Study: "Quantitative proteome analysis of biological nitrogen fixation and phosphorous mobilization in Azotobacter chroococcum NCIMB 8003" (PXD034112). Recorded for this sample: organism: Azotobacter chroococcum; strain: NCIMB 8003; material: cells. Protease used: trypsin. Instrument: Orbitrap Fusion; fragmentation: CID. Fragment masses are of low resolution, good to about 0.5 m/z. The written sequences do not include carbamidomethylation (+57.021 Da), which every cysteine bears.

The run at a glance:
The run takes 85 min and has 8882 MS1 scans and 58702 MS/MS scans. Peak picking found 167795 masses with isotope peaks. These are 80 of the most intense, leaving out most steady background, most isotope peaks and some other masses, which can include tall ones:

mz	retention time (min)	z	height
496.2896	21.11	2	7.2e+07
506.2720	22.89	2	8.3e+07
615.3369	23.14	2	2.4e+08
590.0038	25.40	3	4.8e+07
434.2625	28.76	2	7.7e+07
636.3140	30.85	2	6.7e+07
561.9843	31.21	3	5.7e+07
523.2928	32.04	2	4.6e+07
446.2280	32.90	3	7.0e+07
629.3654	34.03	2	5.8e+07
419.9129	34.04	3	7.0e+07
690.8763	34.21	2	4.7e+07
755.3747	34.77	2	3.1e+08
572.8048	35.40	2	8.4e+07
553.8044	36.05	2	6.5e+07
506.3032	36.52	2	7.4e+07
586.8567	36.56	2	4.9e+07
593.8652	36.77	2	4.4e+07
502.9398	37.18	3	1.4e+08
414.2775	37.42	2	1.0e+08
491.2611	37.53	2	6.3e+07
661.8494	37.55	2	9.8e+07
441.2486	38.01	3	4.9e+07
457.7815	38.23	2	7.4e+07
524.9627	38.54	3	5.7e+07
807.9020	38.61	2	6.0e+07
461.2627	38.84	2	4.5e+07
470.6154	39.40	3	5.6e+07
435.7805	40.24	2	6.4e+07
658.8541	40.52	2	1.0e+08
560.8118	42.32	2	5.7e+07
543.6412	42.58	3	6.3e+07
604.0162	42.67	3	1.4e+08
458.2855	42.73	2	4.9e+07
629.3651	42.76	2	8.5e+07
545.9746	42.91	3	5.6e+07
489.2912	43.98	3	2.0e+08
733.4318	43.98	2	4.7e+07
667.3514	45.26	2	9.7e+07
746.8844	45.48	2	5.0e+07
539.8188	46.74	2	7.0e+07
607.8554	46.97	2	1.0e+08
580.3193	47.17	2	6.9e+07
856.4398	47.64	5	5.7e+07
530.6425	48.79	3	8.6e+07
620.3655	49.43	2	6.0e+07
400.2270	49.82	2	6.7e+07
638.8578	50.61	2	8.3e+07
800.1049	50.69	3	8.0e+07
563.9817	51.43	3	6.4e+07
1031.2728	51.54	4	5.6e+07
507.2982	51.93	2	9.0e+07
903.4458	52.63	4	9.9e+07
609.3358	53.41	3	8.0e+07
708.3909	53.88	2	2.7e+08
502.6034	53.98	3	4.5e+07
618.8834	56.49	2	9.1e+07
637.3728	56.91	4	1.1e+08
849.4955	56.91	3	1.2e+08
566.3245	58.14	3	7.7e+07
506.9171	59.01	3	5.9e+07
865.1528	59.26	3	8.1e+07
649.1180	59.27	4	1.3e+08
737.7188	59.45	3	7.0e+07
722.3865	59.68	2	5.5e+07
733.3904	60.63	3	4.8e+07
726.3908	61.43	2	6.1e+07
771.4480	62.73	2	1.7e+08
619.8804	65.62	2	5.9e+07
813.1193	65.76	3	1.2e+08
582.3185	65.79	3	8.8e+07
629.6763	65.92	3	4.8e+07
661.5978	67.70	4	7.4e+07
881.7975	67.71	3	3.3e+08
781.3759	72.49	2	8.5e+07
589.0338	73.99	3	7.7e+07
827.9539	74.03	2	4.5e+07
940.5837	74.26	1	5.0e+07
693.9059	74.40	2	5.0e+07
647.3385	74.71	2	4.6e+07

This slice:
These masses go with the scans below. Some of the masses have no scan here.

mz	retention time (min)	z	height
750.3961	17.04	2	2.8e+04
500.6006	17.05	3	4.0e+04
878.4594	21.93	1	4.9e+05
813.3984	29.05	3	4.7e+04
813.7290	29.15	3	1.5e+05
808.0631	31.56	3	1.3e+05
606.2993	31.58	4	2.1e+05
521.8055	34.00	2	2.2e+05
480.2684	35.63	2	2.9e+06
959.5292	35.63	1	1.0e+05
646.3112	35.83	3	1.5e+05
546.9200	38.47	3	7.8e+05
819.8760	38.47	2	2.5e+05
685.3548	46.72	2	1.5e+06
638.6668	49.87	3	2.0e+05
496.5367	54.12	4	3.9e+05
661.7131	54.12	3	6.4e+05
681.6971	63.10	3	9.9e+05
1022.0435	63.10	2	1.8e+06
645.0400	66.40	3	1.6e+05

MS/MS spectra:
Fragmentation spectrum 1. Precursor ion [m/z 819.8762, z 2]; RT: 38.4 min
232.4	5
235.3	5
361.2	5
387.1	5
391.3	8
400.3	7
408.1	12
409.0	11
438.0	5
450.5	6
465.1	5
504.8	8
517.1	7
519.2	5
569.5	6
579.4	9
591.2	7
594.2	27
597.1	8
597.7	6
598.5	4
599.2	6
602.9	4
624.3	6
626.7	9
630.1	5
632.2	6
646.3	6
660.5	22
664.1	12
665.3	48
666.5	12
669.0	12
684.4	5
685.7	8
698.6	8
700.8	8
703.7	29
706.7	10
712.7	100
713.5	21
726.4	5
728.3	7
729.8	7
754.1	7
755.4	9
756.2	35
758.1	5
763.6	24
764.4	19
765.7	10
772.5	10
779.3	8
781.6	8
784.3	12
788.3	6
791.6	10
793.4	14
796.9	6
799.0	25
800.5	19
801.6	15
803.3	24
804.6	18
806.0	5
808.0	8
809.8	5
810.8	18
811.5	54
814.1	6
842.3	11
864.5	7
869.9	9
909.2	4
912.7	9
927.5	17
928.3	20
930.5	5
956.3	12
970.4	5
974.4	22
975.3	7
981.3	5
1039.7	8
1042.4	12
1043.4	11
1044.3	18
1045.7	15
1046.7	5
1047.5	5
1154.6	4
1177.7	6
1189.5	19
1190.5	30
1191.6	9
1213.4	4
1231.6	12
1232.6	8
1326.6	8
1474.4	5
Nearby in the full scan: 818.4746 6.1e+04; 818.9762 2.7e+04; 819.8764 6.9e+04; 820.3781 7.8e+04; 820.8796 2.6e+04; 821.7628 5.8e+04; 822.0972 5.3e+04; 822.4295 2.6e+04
Peak assignments: y3 = 408.1, y4-H2O = 519.2, b6-H2O = 579.4, y5 = 594.2, y11++ = 664.1, y6 = 665.3, y12++ = 712.7, y14++ = 791.6, p-H2O++ = 810.8, y8 = 927.5, b9 = 974.4, b9 iso1 = 975.3, y9 = 1042.4, b10 = 1045.7, b10 iso1 = 1046.7, y10 = 1189.5, b12 = 1231.6, b12 iso1 = 1232.6, y11 = 1326.6
Best match: GGTPHFDYVAGECTK [very strong]

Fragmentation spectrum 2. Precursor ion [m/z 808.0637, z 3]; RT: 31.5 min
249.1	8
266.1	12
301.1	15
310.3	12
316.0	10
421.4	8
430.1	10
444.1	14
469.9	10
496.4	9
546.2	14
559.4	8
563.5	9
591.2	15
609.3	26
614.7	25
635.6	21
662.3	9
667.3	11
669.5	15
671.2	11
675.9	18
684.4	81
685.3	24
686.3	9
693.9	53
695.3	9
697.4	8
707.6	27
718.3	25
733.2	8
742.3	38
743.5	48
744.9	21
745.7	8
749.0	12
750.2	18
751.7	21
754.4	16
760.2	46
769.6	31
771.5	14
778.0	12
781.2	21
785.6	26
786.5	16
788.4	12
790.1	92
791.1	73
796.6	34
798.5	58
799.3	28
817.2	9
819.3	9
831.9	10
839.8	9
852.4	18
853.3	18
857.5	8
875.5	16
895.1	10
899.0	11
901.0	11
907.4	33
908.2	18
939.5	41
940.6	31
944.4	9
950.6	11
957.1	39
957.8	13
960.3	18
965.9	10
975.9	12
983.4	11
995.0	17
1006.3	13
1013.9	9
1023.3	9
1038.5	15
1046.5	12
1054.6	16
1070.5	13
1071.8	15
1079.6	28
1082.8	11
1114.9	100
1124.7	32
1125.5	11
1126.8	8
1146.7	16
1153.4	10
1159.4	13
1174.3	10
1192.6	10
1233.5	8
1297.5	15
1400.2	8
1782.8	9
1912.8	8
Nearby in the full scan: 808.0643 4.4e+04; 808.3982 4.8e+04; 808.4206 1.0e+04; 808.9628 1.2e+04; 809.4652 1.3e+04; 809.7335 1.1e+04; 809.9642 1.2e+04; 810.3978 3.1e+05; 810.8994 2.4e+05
Peak assignments: b3-NH3 = 249.1, b3 = 266.1, y14+++ = 421.4, y13++ = 563.5, b6 = 609.3, y8-NH3 = 667.3, b21+++ = 669.5, y8 = 684.4, y8 iso1 = 685.3, b23+++ = 707.6, b15++ = 742.3, y24+++ = 743.5, b25+++ = 750.2, b8 = 817.2, y10 = 852.4, y20++ = 907.4, y11 = 939.5, y11 iso1 = 940.6, y21++ = 957.1, b20-H2O++ = 965.9, b11 = 1046.5, y12 = 1054.6, y24++ = 1114.9, b25++ = 1124.7, b13 = 1297.5, y21 = 1912.8
Best match: GHALMVHAGGDNHADSPAPLGGGGAR [strong]

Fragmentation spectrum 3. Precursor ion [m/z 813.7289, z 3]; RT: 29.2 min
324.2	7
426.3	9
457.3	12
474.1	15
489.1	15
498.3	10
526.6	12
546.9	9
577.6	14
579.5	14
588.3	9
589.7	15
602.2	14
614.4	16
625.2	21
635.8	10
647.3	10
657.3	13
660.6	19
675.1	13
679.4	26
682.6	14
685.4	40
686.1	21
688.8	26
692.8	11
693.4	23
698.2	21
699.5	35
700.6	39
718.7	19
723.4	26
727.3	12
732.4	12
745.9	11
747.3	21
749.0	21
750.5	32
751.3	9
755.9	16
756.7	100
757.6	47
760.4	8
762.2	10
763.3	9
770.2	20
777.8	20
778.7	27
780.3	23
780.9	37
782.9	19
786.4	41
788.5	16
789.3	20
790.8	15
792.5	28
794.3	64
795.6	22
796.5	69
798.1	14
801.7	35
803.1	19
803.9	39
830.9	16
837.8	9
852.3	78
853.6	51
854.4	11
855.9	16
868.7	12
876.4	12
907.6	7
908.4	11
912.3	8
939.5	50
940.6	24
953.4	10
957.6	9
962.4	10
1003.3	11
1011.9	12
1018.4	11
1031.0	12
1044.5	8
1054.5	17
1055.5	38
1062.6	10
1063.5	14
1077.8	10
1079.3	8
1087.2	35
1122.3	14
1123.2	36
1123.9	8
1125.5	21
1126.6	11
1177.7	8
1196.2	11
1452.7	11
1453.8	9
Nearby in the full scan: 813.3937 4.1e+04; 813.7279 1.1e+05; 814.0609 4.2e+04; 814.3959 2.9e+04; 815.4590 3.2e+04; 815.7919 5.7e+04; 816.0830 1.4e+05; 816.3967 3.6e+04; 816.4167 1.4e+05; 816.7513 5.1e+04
Peak assignments: y6 or b10++ = 474.1, a5 or y16+++ = 498.3, b6 = 625.2, b13++ = 657.3, y15++ = 688.8, b14++ = 692.8, b15++ = 750.5, b7 = 762.2, y10 = 852.3, y20++ = 907.6, y11 = 939.5, y11 iso1 = 940.6, b11-H2O = 1044.5, y12 = 1054.5, b11 = 1062.6, y23++ = 1087.2, y13 = 1125.5, y13 iso1 = 1126.6
Best match: GHALM[+15.9949]VHAGGDNHADSPAPLGGGGAR via the M+1 peak [strong]

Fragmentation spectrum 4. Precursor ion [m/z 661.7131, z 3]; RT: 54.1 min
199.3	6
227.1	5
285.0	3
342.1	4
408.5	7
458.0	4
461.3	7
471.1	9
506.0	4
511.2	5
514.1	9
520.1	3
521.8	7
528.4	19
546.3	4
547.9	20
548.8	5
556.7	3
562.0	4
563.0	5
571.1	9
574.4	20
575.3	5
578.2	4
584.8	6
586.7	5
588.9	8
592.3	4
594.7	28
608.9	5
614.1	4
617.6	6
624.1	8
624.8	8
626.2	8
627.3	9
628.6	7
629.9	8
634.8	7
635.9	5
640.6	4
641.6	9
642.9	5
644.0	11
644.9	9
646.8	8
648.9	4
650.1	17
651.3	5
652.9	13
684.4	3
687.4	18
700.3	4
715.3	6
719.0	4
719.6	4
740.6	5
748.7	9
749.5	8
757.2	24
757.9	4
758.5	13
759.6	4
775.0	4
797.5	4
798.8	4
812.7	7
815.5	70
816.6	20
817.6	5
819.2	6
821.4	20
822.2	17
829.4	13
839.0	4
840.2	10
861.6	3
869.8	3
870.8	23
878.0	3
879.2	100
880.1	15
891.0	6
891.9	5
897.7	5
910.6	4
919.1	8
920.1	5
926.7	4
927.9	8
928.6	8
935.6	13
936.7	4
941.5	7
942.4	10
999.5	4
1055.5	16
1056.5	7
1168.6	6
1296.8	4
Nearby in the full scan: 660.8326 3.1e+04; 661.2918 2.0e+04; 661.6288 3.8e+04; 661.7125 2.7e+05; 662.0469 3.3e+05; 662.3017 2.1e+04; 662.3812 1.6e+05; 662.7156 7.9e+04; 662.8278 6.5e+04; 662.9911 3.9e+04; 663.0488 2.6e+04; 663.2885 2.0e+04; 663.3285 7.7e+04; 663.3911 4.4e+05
Peak assignments: a2 = 199.3, b2 = 227.1, y4 = 461.3, b9++ or b4 = 471.1, y10++ = 521.8, b10++ or b5 = 528.4, y5 = 574.4, y5 iso1 = 575.3, b11++ = 584.8, y18+++ = 624.1, b13++ = 648.9, b6 = 684.4, y6 = 687.4, y15++ = 757.2, y7 = 758.5, y7 iso1 = 759.6, y8-H2O = 797.5, y8 = 815.5, y8 iso1 = 816.6, y16++ = 821.4, b16++ = 840.2, y17++ = 879.2, b18++ = 919.1, y9 = 928.6, y18++ = 935.6, b9 = 941.5, b10 = 1055.5, b10 iso1 = 1056.5, b11 = 1168.6, b13 = 1296.8
Best match: LLDEGRAGENIGALLRGTK [very strong]

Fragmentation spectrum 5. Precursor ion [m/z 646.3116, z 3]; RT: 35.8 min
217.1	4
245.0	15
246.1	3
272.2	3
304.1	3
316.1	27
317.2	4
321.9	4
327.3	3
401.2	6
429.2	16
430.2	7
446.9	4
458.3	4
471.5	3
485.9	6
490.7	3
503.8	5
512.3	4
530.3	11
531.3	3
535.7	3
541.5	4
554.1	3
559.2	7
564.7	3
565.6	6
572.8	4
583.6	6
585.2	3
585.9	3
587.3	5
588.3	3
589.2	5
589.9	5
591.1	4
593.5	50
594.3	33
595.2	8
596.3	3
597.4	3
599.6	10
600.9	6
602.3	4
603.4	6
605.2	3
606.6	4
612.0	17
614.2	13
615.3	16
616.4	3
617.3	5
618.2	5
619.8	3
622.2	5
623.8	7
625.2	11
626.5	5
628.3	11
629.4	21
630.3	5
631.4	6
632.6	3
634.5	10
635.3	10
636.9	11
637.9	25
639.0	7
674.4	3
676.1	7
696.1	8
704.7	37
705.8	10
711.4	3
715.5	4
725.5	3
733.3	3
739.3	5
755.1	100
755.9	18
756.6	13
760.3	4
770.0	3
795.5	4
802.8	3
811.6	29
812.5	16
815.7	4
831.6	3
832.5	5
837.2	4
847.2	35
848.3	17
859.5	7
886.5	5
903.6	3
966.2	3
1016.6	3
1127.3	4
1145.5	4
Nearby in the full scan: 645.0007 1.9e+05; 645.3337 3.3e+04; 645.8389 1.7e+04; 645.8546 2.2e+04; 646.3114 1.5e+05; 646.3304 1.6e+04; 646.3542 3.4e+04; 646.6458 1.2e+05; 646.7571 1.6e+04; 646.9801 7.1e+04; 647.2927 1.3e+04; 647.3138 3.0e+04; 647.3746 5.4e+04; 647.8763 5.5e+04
Peak assignments: a2 = 217.1, b2 = 245.0, b3 = 316.1, b4 = 429.2, b5 = 530.3, b5 iso1 = 531.3, y10++ = 612.0, y12++ = 704.7, y13++ = 755.1, y14++ = 811.6, y15++ = 847.2, y7 = 859.5
Best match: DEAITGQSEM[+15.9949]LKAEENR [very strong]

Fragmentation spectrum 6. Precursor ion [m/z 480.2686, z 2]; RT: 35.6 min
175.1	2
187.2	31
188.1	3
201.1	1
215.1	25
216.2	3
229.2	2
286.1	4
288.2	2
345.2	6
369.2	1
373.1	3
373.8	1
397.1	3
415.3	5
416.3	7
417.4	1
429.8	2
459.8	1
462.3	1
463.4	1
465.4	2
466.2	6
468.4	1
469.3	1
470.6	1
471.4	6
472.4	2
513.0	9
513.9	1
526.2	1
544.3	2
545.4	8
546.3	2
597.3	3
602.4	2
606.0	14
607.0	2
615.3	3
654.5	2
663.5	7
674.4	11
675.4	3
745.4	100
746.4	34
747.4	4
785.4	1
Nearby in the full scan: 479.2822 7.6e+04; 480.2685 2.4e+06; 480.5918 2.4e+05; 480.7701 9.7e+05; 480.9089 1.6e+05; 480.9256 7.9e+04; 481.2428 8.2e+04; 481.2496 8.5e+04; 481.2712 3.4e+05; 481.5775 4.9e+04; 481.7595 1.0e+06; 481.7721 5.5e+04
Peak assignments: a2 = 187.2, b2 = 215.1, b3 = 286.1, y2 = 288.2, y3 = 345.2, b4-H2O = 397.1, b4 = 415.3, y4 = 416.3, y4 iso1 = 417.4, p-H2O++ = 471.4, y5 = 545.4, y5 iso1 = 546.3, b6-H2O = 597.3, b6 = 615.3, y6 = 674.4, y6 iso1 = 675.4, y7 = 745.4, y7 iso1 = 746.4
Best match: TIAEEAGIR [very strong]

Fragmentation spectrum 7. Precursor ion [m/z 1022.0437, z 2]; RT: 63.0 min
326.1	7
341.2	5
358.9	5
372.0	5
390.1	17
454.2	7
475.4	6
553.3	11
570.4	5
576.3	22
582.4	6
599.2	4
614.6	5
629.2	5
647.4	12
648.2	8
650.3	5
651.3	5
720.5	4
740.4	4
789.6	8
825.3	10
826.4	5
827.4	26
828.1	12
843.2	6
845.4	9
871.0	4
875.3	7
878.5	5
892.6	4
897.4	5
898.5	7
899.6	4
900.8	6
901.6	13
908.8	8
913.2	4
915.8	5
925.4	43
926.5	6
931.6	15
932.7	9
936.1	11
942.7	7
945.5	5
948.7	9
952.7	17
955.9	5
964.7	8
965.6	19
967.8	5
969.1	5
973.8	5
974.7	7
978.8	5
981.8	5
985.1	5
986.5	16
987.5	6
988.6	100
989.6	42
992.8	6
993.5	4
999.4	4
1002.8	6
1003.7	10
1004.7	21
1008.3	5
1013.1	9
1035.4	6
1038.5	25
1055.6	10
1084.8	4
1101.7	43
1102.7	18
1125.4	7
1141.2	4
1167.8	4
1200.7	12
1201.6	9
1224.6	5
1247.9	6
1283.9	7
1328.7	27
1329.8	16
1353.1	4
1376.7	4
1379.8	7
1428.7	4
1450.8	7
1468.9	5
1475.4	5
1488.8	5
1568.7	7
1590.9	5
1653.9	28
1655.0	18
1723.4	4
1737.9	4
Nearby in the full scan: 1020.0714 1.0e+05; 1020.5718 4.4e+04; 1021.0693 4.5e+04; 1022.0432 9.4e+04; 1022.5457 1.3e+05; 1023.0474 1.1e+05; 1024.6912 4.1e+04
Peak assignments: b3 = 390.1, y5 = 475.4, y6 = 576.3, b5-NH3 = 599.2, y7 = 647.4, b7-H2O = 825.3, y17++ = 827.4, b8-NH3 = 925.4, b8-NH3 iso1 = 926.5, y10 = 931.6, y10 iso1 = 932.7, y11 = 988.6, y11 iso1 = 989.6, p-H2O++ = 1013.1, b9-NH3 = 1038.5, b9 = 1055.6, y12 = 1101.7, y12 iso1 = 1102.7, y13 = 1200.7, y13 iso1 = 1201.6, y14 = 1328.7, y14 iso1 = 1329.8, b13-NH3 = 1379.8, b14-NH3 = 1450.8, y17 = 1653.9, y17 iso1 = 1655.0, b17-NH3 = 1737.9
Best match: QNFPEVQVIGGNIATGEAAK [very strong]

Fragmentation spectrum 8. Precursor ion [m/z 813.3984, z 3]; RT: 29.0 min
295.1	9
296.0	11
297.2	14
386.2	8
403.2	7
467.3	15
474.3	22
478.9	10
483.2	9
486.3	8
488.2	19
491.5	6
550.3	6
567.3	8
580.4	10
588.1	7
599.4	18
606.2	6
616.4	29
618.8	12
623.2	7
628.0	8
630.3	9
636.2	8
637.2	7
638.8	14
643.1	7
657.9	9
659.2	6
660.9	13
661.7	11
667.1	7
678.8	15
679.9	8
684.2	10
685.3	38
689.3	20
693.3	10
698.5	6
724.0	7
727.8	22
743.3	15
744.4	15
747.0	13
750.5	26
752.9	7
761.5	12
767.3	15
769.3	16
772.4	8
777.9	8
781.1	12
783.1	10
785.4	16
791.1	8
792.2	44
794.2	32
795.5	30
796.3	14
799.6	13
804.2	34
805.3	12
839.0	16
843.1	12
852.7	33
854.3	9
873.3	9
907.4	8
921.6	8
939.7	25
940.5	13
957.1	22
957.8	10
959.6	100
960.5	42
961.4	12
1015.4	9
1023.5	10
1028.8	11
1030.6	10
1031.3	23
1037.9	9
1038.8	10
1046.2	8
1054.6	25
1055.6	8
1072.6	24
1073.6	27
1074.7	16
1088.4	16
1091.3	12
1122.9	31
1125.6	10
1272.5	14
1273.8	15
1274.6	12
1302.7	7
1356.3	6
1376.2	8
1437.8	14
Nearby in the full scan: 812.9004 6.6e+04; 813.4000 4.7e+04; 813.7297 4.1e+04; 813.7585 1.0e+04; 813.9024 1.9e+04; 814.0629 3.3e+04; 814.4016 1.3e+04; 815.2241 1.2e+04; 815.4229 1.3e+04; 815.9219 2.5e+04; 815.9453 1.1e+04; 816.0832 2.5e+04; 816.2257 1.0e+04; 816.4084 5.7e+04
Compared with scan 2, the neutral mass is about 16.00 Da heavier. The peaks in common include scan 2's y10, y11, y12, y20++ and y21++. Moved by the same mass, divided by the ion's charge: scan 2's b15++ to 750.5, y24++ to 1122.9.
Peak assignments: y6 = 474.3, y15++ = 689.3, b15++ = 750.5, b16++ = 794.2, y19++ = 839.0, y10 = 852.7, y20++ = 907.4, y11-H2O = 921.6, y11 = 939.7, y21++ = 957.1, y22++ = 1030.6, y12 = 1054.6, y12 iso1 = 1055.6, y24++ = 1122.9, y13 = 1125.6
Best match: GHALM[+15.9949]VHAGGDNHADSPAPLGGGGAR [strong]

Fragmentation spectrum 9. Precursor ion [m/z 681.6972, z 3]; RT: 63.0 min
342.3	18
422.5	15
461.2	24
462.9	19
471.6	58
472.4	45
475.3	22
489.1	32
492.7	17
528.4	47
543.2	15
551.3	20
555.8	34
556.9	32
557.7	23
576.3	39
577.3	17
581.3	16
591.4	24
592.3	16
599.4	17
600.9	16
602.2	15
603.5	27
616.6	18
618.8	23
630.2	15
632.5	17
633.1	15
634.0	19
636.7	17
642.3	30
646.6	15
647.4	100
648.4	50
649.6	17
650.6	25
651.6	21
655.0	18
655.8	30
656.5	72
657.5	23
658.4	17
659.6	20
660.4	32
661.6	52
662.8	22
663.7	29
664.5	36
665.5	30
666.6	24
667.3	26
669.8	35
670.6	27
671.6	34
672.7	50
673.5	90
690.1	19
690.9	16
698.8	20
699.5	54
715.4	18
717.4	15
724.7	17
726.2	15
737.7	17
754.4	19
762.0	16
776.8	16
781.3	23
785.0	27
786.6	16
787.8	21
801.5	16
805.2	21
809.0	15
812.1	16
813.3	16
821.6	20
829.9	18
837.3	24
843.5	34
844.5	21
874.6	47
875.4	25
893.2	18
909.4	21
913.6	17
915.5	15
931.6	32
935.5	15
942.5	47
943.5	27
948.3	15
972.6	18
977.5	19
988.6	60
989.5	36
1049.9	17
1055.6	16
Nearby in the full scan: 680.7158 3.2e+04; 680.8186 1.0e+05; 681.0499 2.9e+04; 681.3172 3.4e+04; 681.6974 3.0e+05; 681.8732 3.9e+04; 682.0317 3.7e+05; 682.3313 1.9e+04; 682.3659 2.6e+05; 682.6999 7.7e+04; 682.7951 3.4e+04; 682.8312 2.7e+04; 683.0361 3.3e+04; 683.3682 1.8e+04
The same neutral mass as scan 7, at another charge and at about the same time. Shared peaks include that scan's b9, y5, y6, y7, y10 and y11.
Peak assignments: y5 = 475.3, y6 = 576.3, y6 iso1 = 577.3, y13++ = 600.9, b12++ = 642.3, y7 = 647.4, y7 iso1 = 648.4, b6 = 715.4, b15++ = 785.0, b7 = 843.5, b7 iso1 = 844.5, y9 = 874.6, y9 iso1 = 875.4, b18++ = 913.6, y10 = 931.6, b8 = 942.5, b8 iso1 = 943.5, y11 = 988.6, y11 iso1 = 989.5, b9 = 1055.6
Best match: QNFPEVQVIGGNIATGEAAK [very strong]

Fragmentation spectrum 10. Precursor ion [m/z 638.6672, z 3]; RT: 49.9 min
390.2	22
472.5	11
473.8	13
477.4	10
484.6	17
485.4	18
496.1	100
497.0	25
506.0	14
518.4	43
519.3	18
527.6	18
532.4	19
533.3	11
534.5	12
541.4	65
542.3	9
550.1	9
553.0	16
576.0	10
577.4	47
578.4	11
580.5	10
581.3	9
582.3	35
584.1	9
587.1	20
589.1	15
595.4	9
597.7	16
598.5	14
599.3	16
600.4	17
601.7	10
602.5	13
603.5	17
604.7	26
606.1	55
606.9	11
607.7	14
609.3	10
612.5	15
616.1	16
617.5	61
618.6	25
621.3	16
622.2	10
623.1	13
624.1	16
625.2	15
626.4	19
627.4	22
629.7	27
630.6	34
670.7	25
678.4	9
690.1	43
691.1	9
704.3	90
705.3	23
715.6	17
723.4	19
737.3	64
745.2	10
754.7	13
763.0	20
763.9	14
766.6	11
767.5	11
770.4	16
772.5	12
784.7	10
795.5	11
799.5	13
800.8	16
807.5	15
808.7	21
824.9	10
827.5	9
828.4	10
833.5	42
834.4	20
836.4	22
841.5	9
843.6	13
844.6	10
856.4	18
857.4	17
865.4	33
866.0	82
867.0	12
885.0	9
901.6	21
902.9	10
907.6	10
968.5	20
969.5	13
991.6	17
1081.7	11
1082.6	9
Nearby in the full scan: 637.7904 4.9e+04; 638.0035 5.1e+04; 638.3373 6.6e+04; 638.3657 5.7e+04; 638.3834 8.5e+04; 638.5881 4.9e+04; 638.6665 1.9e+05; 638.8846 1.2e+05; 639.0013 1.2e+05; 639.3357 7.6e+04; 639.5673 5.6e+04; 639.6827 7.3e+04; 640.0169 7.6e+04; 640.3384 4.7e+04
Peak assignments: y4 = 390.2, y9++ = 473.8, y5 = 518.4, y5 iso1 = 519.3, b10++ = 541.4, y16+++ or a6 = 577.4, b11++ = 606.1, y6 = 617.5, y6 iso1 = 618.6, b13-H2O++ = 690.1, y7 = 704.3, y7 iso1 = 705.3, b14++ = 763.0, y14++ = 772.5, y8 = 833.5, y8 iso1 = 834.4, y16++ = 865.4, b9 = 968.5, b9 iso1 = 969.5, b10 = 1081.7, b10 iso1 = 1082.6
Best match: LADAPHSYLLESVQGGEK [very strong]

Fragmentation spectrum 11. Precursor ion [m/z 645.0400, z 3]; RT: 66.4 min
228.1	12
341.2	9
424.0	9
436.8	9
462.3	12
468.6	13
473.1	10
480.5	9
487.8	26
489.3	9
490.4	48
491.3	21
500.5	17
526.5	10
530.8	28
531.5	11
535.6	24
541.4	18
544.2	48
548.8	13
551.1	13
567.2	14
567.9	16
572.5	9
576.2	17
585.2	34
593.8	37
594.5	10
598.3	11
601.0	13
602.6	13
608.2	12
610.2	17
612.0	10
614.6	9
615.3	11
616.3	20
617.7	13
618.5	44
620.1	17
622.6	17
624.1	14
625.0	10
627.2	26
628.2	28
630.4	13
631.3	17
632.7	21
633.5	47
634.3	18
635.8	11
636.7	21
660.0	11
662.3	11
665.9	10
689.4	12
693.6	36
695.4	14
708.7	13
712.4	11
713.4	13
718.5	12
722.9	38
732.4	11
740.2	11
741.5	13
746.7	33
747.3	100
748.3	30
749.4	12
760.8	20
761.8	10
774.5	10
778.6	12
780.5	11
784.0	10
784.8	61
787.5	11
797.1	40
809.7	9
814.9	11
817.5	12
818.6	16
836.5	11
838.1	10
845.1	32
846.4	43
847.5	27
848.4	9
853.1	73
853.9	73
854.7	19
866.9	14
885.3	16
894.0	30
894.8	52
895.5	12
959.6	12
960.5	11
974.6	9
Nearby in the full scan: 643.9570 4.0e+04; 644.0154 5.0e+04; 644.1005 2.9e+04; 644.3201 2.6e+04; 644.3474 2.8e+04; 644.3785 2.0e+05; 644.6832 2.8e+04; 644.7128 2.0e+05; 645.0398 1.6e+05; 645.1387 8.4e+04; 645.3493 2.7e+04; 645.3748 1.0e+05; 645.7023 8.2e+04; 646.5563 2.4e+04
Peak assignments: b2 = 228.1, y8++ = 480.5, b9++ = 487.8, y4 = 490.4, y4 iso1 = 491.3, b10++ = 544.2, b11++ = 593.8, b5 = 616.3, y5 = 618.5, y11++ = 624.1, b13++ = 722.9, y6 = 747.3, y6 iso1 = 748.3, y7 = 846.4, y7 iso1 = 847.5, b16++ = 894.0, y8 = 959.6, b9 = 974.6
Best match: INKFLAEASLVEQPFVK [very strong]

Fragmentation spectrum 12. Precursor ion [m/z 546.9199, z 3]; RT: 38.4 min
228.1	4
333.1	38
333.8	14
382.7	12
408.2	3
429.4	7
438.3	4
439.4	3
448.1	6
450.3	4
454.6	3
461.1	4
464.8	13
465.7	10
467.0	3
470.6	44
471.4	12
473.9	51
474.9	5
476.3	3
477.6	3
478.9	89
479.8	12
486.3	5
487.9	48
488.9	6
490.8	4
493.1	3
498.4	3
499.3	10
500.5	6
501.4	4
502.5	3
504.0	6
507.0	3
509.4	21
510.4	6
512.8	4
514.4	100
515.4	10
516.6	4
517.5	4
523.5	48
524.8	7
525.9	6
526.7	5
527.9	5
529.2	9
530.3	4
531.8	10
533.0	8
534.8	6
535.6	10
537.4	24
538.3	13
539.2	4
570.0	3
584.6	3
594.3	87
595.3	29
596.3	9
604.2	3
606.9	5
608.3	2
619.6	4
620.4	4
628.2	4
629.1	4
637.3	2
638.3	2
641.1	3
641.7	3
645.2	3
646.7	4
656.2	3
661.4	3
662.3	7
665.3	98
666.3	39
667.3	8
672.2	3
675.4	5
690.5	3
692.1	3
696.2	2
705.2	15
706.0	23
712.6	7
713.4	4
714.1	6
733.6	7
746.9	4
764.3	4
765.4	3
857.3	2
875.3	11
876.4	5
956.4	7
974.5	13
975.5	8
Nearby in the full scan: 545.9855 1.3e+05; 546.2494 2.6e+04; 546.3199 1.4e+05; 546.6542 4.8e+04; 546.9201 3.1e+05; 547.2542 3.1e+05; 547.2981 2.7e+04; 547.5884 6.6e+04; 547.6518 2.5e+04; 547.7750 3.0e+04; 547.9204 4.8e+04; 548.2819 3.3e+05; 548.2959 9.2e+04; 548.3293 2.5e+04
The same neutral mass as scan 1, at another charge and at about the same time. Recurring here: that scan's b9, y3, y5 and y6.
Peak assignments: y6++ = 333.1, y7++ = 382.7, y3 = 408.2, b5 = 450.3, b9-H2O++ = 478.9, b9++ = 487.9, b10-H2O++ = 514.4, b10++ = 523.5, y5 = 594.3, y6 = 665.3, y6 iso1 = 666.3, y7 = 764.3, b8 = 875.3, b8 iso1 = 876.4, b9 = 974.5, b9 iso1 = 975.5
Best match: GGTPHFDYVAGECTK [very strong]

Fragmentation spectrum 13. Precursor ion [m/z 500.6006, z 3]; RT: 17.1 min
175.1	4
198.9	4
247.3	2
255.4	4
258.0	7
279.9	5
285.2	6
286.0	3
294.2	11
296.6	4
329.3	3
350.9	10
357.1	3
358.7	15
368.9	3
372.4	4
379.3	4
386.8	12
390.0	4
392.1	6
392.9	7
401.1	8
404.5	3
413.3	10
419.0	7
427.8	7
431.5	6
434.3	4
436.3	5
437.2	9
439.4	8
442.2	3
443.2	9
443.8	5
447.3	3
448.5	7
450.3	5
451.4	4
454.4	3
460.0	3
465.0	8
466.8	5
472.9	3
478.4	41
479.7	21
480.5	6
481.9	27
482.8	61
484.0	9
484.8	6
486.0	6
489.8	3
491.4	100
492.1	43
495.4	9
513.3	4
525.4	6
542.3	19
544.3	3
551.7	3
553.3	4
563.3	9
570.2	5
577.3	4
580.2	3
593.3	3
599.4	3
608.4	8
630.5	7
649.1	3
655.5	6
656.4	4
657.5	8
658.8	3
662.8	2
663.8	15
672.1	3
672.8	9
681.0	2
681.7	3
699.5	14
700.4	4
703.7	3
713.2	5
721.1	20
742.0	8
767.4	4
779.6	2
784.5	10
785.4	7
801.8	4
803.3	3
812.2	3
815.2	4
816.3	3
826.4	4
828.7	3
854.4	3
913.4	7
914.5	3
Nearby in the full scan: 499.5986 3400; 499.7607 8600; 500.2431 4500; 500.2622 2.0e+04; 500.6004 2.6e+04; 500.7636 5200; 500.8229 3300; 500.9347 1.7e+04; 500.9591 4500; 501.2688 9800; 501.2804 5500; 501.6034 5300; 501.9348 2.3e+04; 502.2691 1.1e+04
Peak assignments: y1 = 175.1, y4++ = 294.2, y5++ = 358.7, b3 = 413.3, y7++ = 479.7, b4 = 542.3, b5 = 655.5, b5 iso1 = 656.4, y10++ = 672.8, b6 = 784.5, b7 = 913.4, b7 iso1 = 914.5
Best match: RQQELEEQRQR [very strong]

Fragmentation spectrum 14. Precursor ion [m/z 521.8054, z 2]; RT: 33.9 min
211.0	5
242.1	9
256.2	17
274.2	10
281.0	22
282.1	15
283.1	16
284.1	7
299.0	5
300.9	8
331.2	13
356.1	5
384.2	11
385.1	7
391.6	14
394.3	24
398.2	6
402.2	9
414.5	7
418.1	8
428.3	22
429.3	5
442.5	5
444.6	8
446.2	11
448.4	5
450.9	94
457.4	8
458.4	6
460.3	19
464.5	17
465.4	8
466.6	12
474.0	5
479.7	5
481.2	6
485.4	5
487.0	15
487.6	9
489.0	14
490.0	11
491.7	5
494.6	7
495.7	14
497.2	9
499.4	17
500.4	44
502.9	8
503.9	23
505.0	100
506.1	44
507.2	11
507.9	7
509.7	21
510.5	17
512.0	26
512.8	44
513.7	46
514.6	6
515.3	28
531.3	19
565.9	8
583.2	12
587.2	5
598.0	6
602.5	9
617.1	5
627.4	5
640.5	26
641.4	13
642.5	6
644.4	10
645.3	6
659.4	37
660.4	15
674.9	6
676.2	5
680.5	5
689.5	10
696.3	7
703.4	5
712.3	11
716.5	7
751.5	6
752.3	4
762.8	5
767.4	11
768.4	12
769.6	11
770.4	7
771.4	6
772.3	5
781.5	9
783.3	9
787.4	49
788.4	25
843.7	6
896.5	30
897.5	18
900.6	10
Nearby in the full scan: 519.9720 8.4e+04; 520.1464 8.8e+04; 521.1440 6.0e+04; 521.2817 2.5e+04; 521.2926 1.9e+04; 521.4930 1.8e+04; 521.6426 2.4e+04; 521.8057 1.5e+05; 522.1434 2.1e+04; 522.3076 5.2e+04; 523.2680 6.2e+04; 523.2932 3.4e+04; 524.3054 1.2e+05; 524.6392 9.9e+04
Peak assignments: b3 = 256.2, y3 = 331.2, b4 = 384.2, y7++ = 394.3, y8++ = 450.9, y4 = 460.3, p-H2O++ = 512.8, p-NH3++ = 513.7, y5 = 531.3, y6 = 659.4, y6 iso1 = 660.4, b7 = 712.3, b8 = 783.3, y7 = 787.4, y7 iso1 = 788.4, b9 = 896.5, b9 iso1 = 897.5, y8 = 900.6
Best match: AAIQQAEALK [very strong]

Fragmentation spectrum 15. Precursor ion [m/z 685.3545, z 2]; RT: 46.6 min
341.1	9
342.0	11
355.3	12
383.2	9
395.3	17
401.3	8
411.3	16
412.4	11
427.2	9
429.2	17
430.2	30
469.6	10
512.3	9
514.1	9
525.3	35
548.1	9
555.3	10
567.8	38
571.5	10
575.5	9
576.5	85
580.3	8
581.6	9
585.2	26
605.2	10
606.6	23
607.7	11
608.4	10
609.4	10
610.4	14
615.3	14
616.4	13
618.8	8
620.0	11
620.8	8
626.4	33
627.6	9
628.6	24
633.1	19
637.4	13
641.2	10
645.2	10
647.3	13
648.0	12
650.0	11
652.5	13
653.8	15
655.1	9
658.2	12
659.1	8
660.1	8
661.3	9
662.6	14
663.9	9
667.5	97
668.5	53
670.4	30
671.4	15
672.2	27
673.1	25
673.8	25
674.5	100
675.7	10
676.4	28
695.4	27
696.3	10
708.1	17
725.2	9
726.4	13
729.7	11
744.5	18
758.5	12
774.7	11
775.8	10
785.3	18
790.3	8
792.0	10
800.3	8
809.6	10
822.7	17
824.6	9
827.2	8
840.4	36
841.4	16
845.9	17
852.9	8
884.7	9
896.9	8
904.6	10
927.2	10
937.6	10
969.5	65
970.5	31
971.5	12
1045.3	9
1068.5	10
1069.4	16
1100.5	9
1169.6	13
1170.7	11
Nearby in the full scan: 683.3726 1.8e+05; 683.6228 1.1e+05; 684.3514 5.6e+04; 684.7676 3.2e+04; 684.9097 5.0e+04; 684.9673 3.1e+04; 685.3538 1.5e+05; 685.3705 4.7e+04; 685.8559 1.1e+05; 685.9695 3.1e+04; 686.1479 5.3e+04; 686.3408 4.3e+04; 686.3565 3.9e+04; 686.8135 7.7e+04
Peak assignments: b4-H2O = 383.2, b4 = 401.3, y3 = 411.3, b5-H2O = 512.3, y4 = 525.3, y5 = 626.4, p-H2O++ = 676.4, b7-H2O = 726.4, b7 = 744.5, y7 = 840.4, y7 iso1 = 841.4, y8 = 969.5, y8 iso1 = 970.5, y9 = 1068.5, y10 = 1169.6, y10 iso1 = 1170.7
Best match: LSTVEDVTNYTK [very strong]

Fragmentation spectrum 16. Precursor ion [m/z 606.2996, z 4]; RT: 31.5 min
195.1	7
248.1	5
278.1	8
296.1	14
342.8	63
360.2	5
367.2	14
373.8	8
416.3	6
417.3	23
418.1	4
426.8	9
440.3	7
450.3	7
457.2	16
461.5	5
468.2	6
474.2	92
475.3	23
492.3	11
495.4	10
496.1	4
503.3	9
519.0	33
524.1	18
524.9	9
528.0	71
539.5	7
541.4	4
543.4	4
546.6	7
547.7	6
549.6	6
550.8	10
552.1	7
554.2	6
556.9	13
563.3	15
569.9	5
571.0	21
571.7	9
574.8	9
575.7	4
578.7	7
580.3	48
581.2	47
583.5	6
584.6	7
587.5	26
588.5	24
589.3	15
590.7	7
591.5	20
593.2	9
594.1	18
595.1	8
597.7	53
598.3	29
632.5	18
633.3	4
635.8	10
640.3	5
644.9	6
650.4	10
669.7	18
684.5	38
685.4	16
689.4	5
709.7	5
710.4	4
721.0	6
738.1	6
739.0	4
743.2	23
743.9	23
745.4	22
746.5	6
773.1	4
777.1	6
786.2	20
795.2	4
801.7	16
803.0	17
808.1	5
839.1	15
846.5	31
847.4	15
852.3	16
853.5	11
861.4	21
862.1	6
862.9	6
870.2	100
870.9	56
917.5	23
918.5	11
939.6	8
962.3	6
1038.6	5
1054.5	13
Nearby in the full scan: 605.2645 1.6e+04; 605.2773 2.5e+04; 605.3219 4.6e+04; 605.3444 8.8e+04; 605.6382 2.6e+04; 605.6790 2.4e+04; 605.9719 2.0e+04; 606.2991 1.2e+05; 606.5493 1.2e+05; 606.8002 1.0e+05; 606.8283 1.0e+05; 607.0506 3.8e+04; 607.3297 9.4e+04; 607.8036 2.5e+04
The same neutral mass as scan 2, in a different charge state and at about the same time. Recurring here: that scan's b21+++, y8, y11, y12 and y13++.
Peak assignments: b2 = 195.1, y8++ = 342.8, y4 = 360.2, b7++ = 373.8, y5 = 417.3, y5 iso1 = 418.1, y10++ = 426.8, y6 = 474.2, y6 iso1 = 475.3, y12++ = 528.0, b17+++ = 556.9, y13++ = 563.3, b18+++ = 580.3, y7 = 587.5, b21+++ = 669.7, y8 = 684.5, y8 iso1 = 685.4, b16++ = 786.2, y19++ = 839.1, b18++ = 870.2, y11 = 939.6, y12 = 1054.5
Best match: GHALMVHAGGDNHADSPAPLGGGGAR [very strong]

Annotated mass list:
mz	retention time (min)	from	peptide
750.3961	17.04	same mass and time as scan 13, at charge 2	RQQELEEQRQR
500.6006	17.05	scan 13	RQQELEEQRQR
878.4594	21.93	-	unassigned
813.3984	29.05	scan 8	GHALM[+15.9949]VHAGGDNHADSPAPLGGGGAR
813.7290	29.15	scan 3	GHALM[+15.9949]VHAGGDNHADSPAPLGGGGAR via the M+1 peak
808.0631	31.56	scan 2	GHALMVHAGGDNHADSPAPLGGGGAR
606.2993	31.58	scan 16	GHALMVHAGGDNHADSPAPLGGGGAR
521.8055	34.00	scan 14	AAIQQAEALK
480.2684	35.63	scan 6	TIAEEAGIR
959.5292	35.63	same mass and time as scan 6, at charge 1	TIAEEAGIR
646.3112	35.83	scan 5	DEAITGQSEM[+15.9949]LKAEENR
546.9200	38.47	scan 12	GGTPHFDYVAGECTK
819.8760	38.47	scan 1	GGTPHFDYVAGECTK
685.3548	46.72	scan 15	LSTVEDVTNYTK
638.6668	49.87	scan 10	LADAPHSYLLESVQGGEK
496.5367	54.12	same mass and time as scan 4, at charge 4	LLDEGRAGENIGALLRGTK
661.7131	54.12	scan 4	LLDEGRAGENIGALLRGTK
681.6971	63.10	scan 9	QNFPEVQVIGGNIATGEAAK
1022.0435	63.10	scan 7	QNFPEVQVIGGNIATGEAAK
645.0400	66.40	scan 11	INKFLAEASLVEQPFVK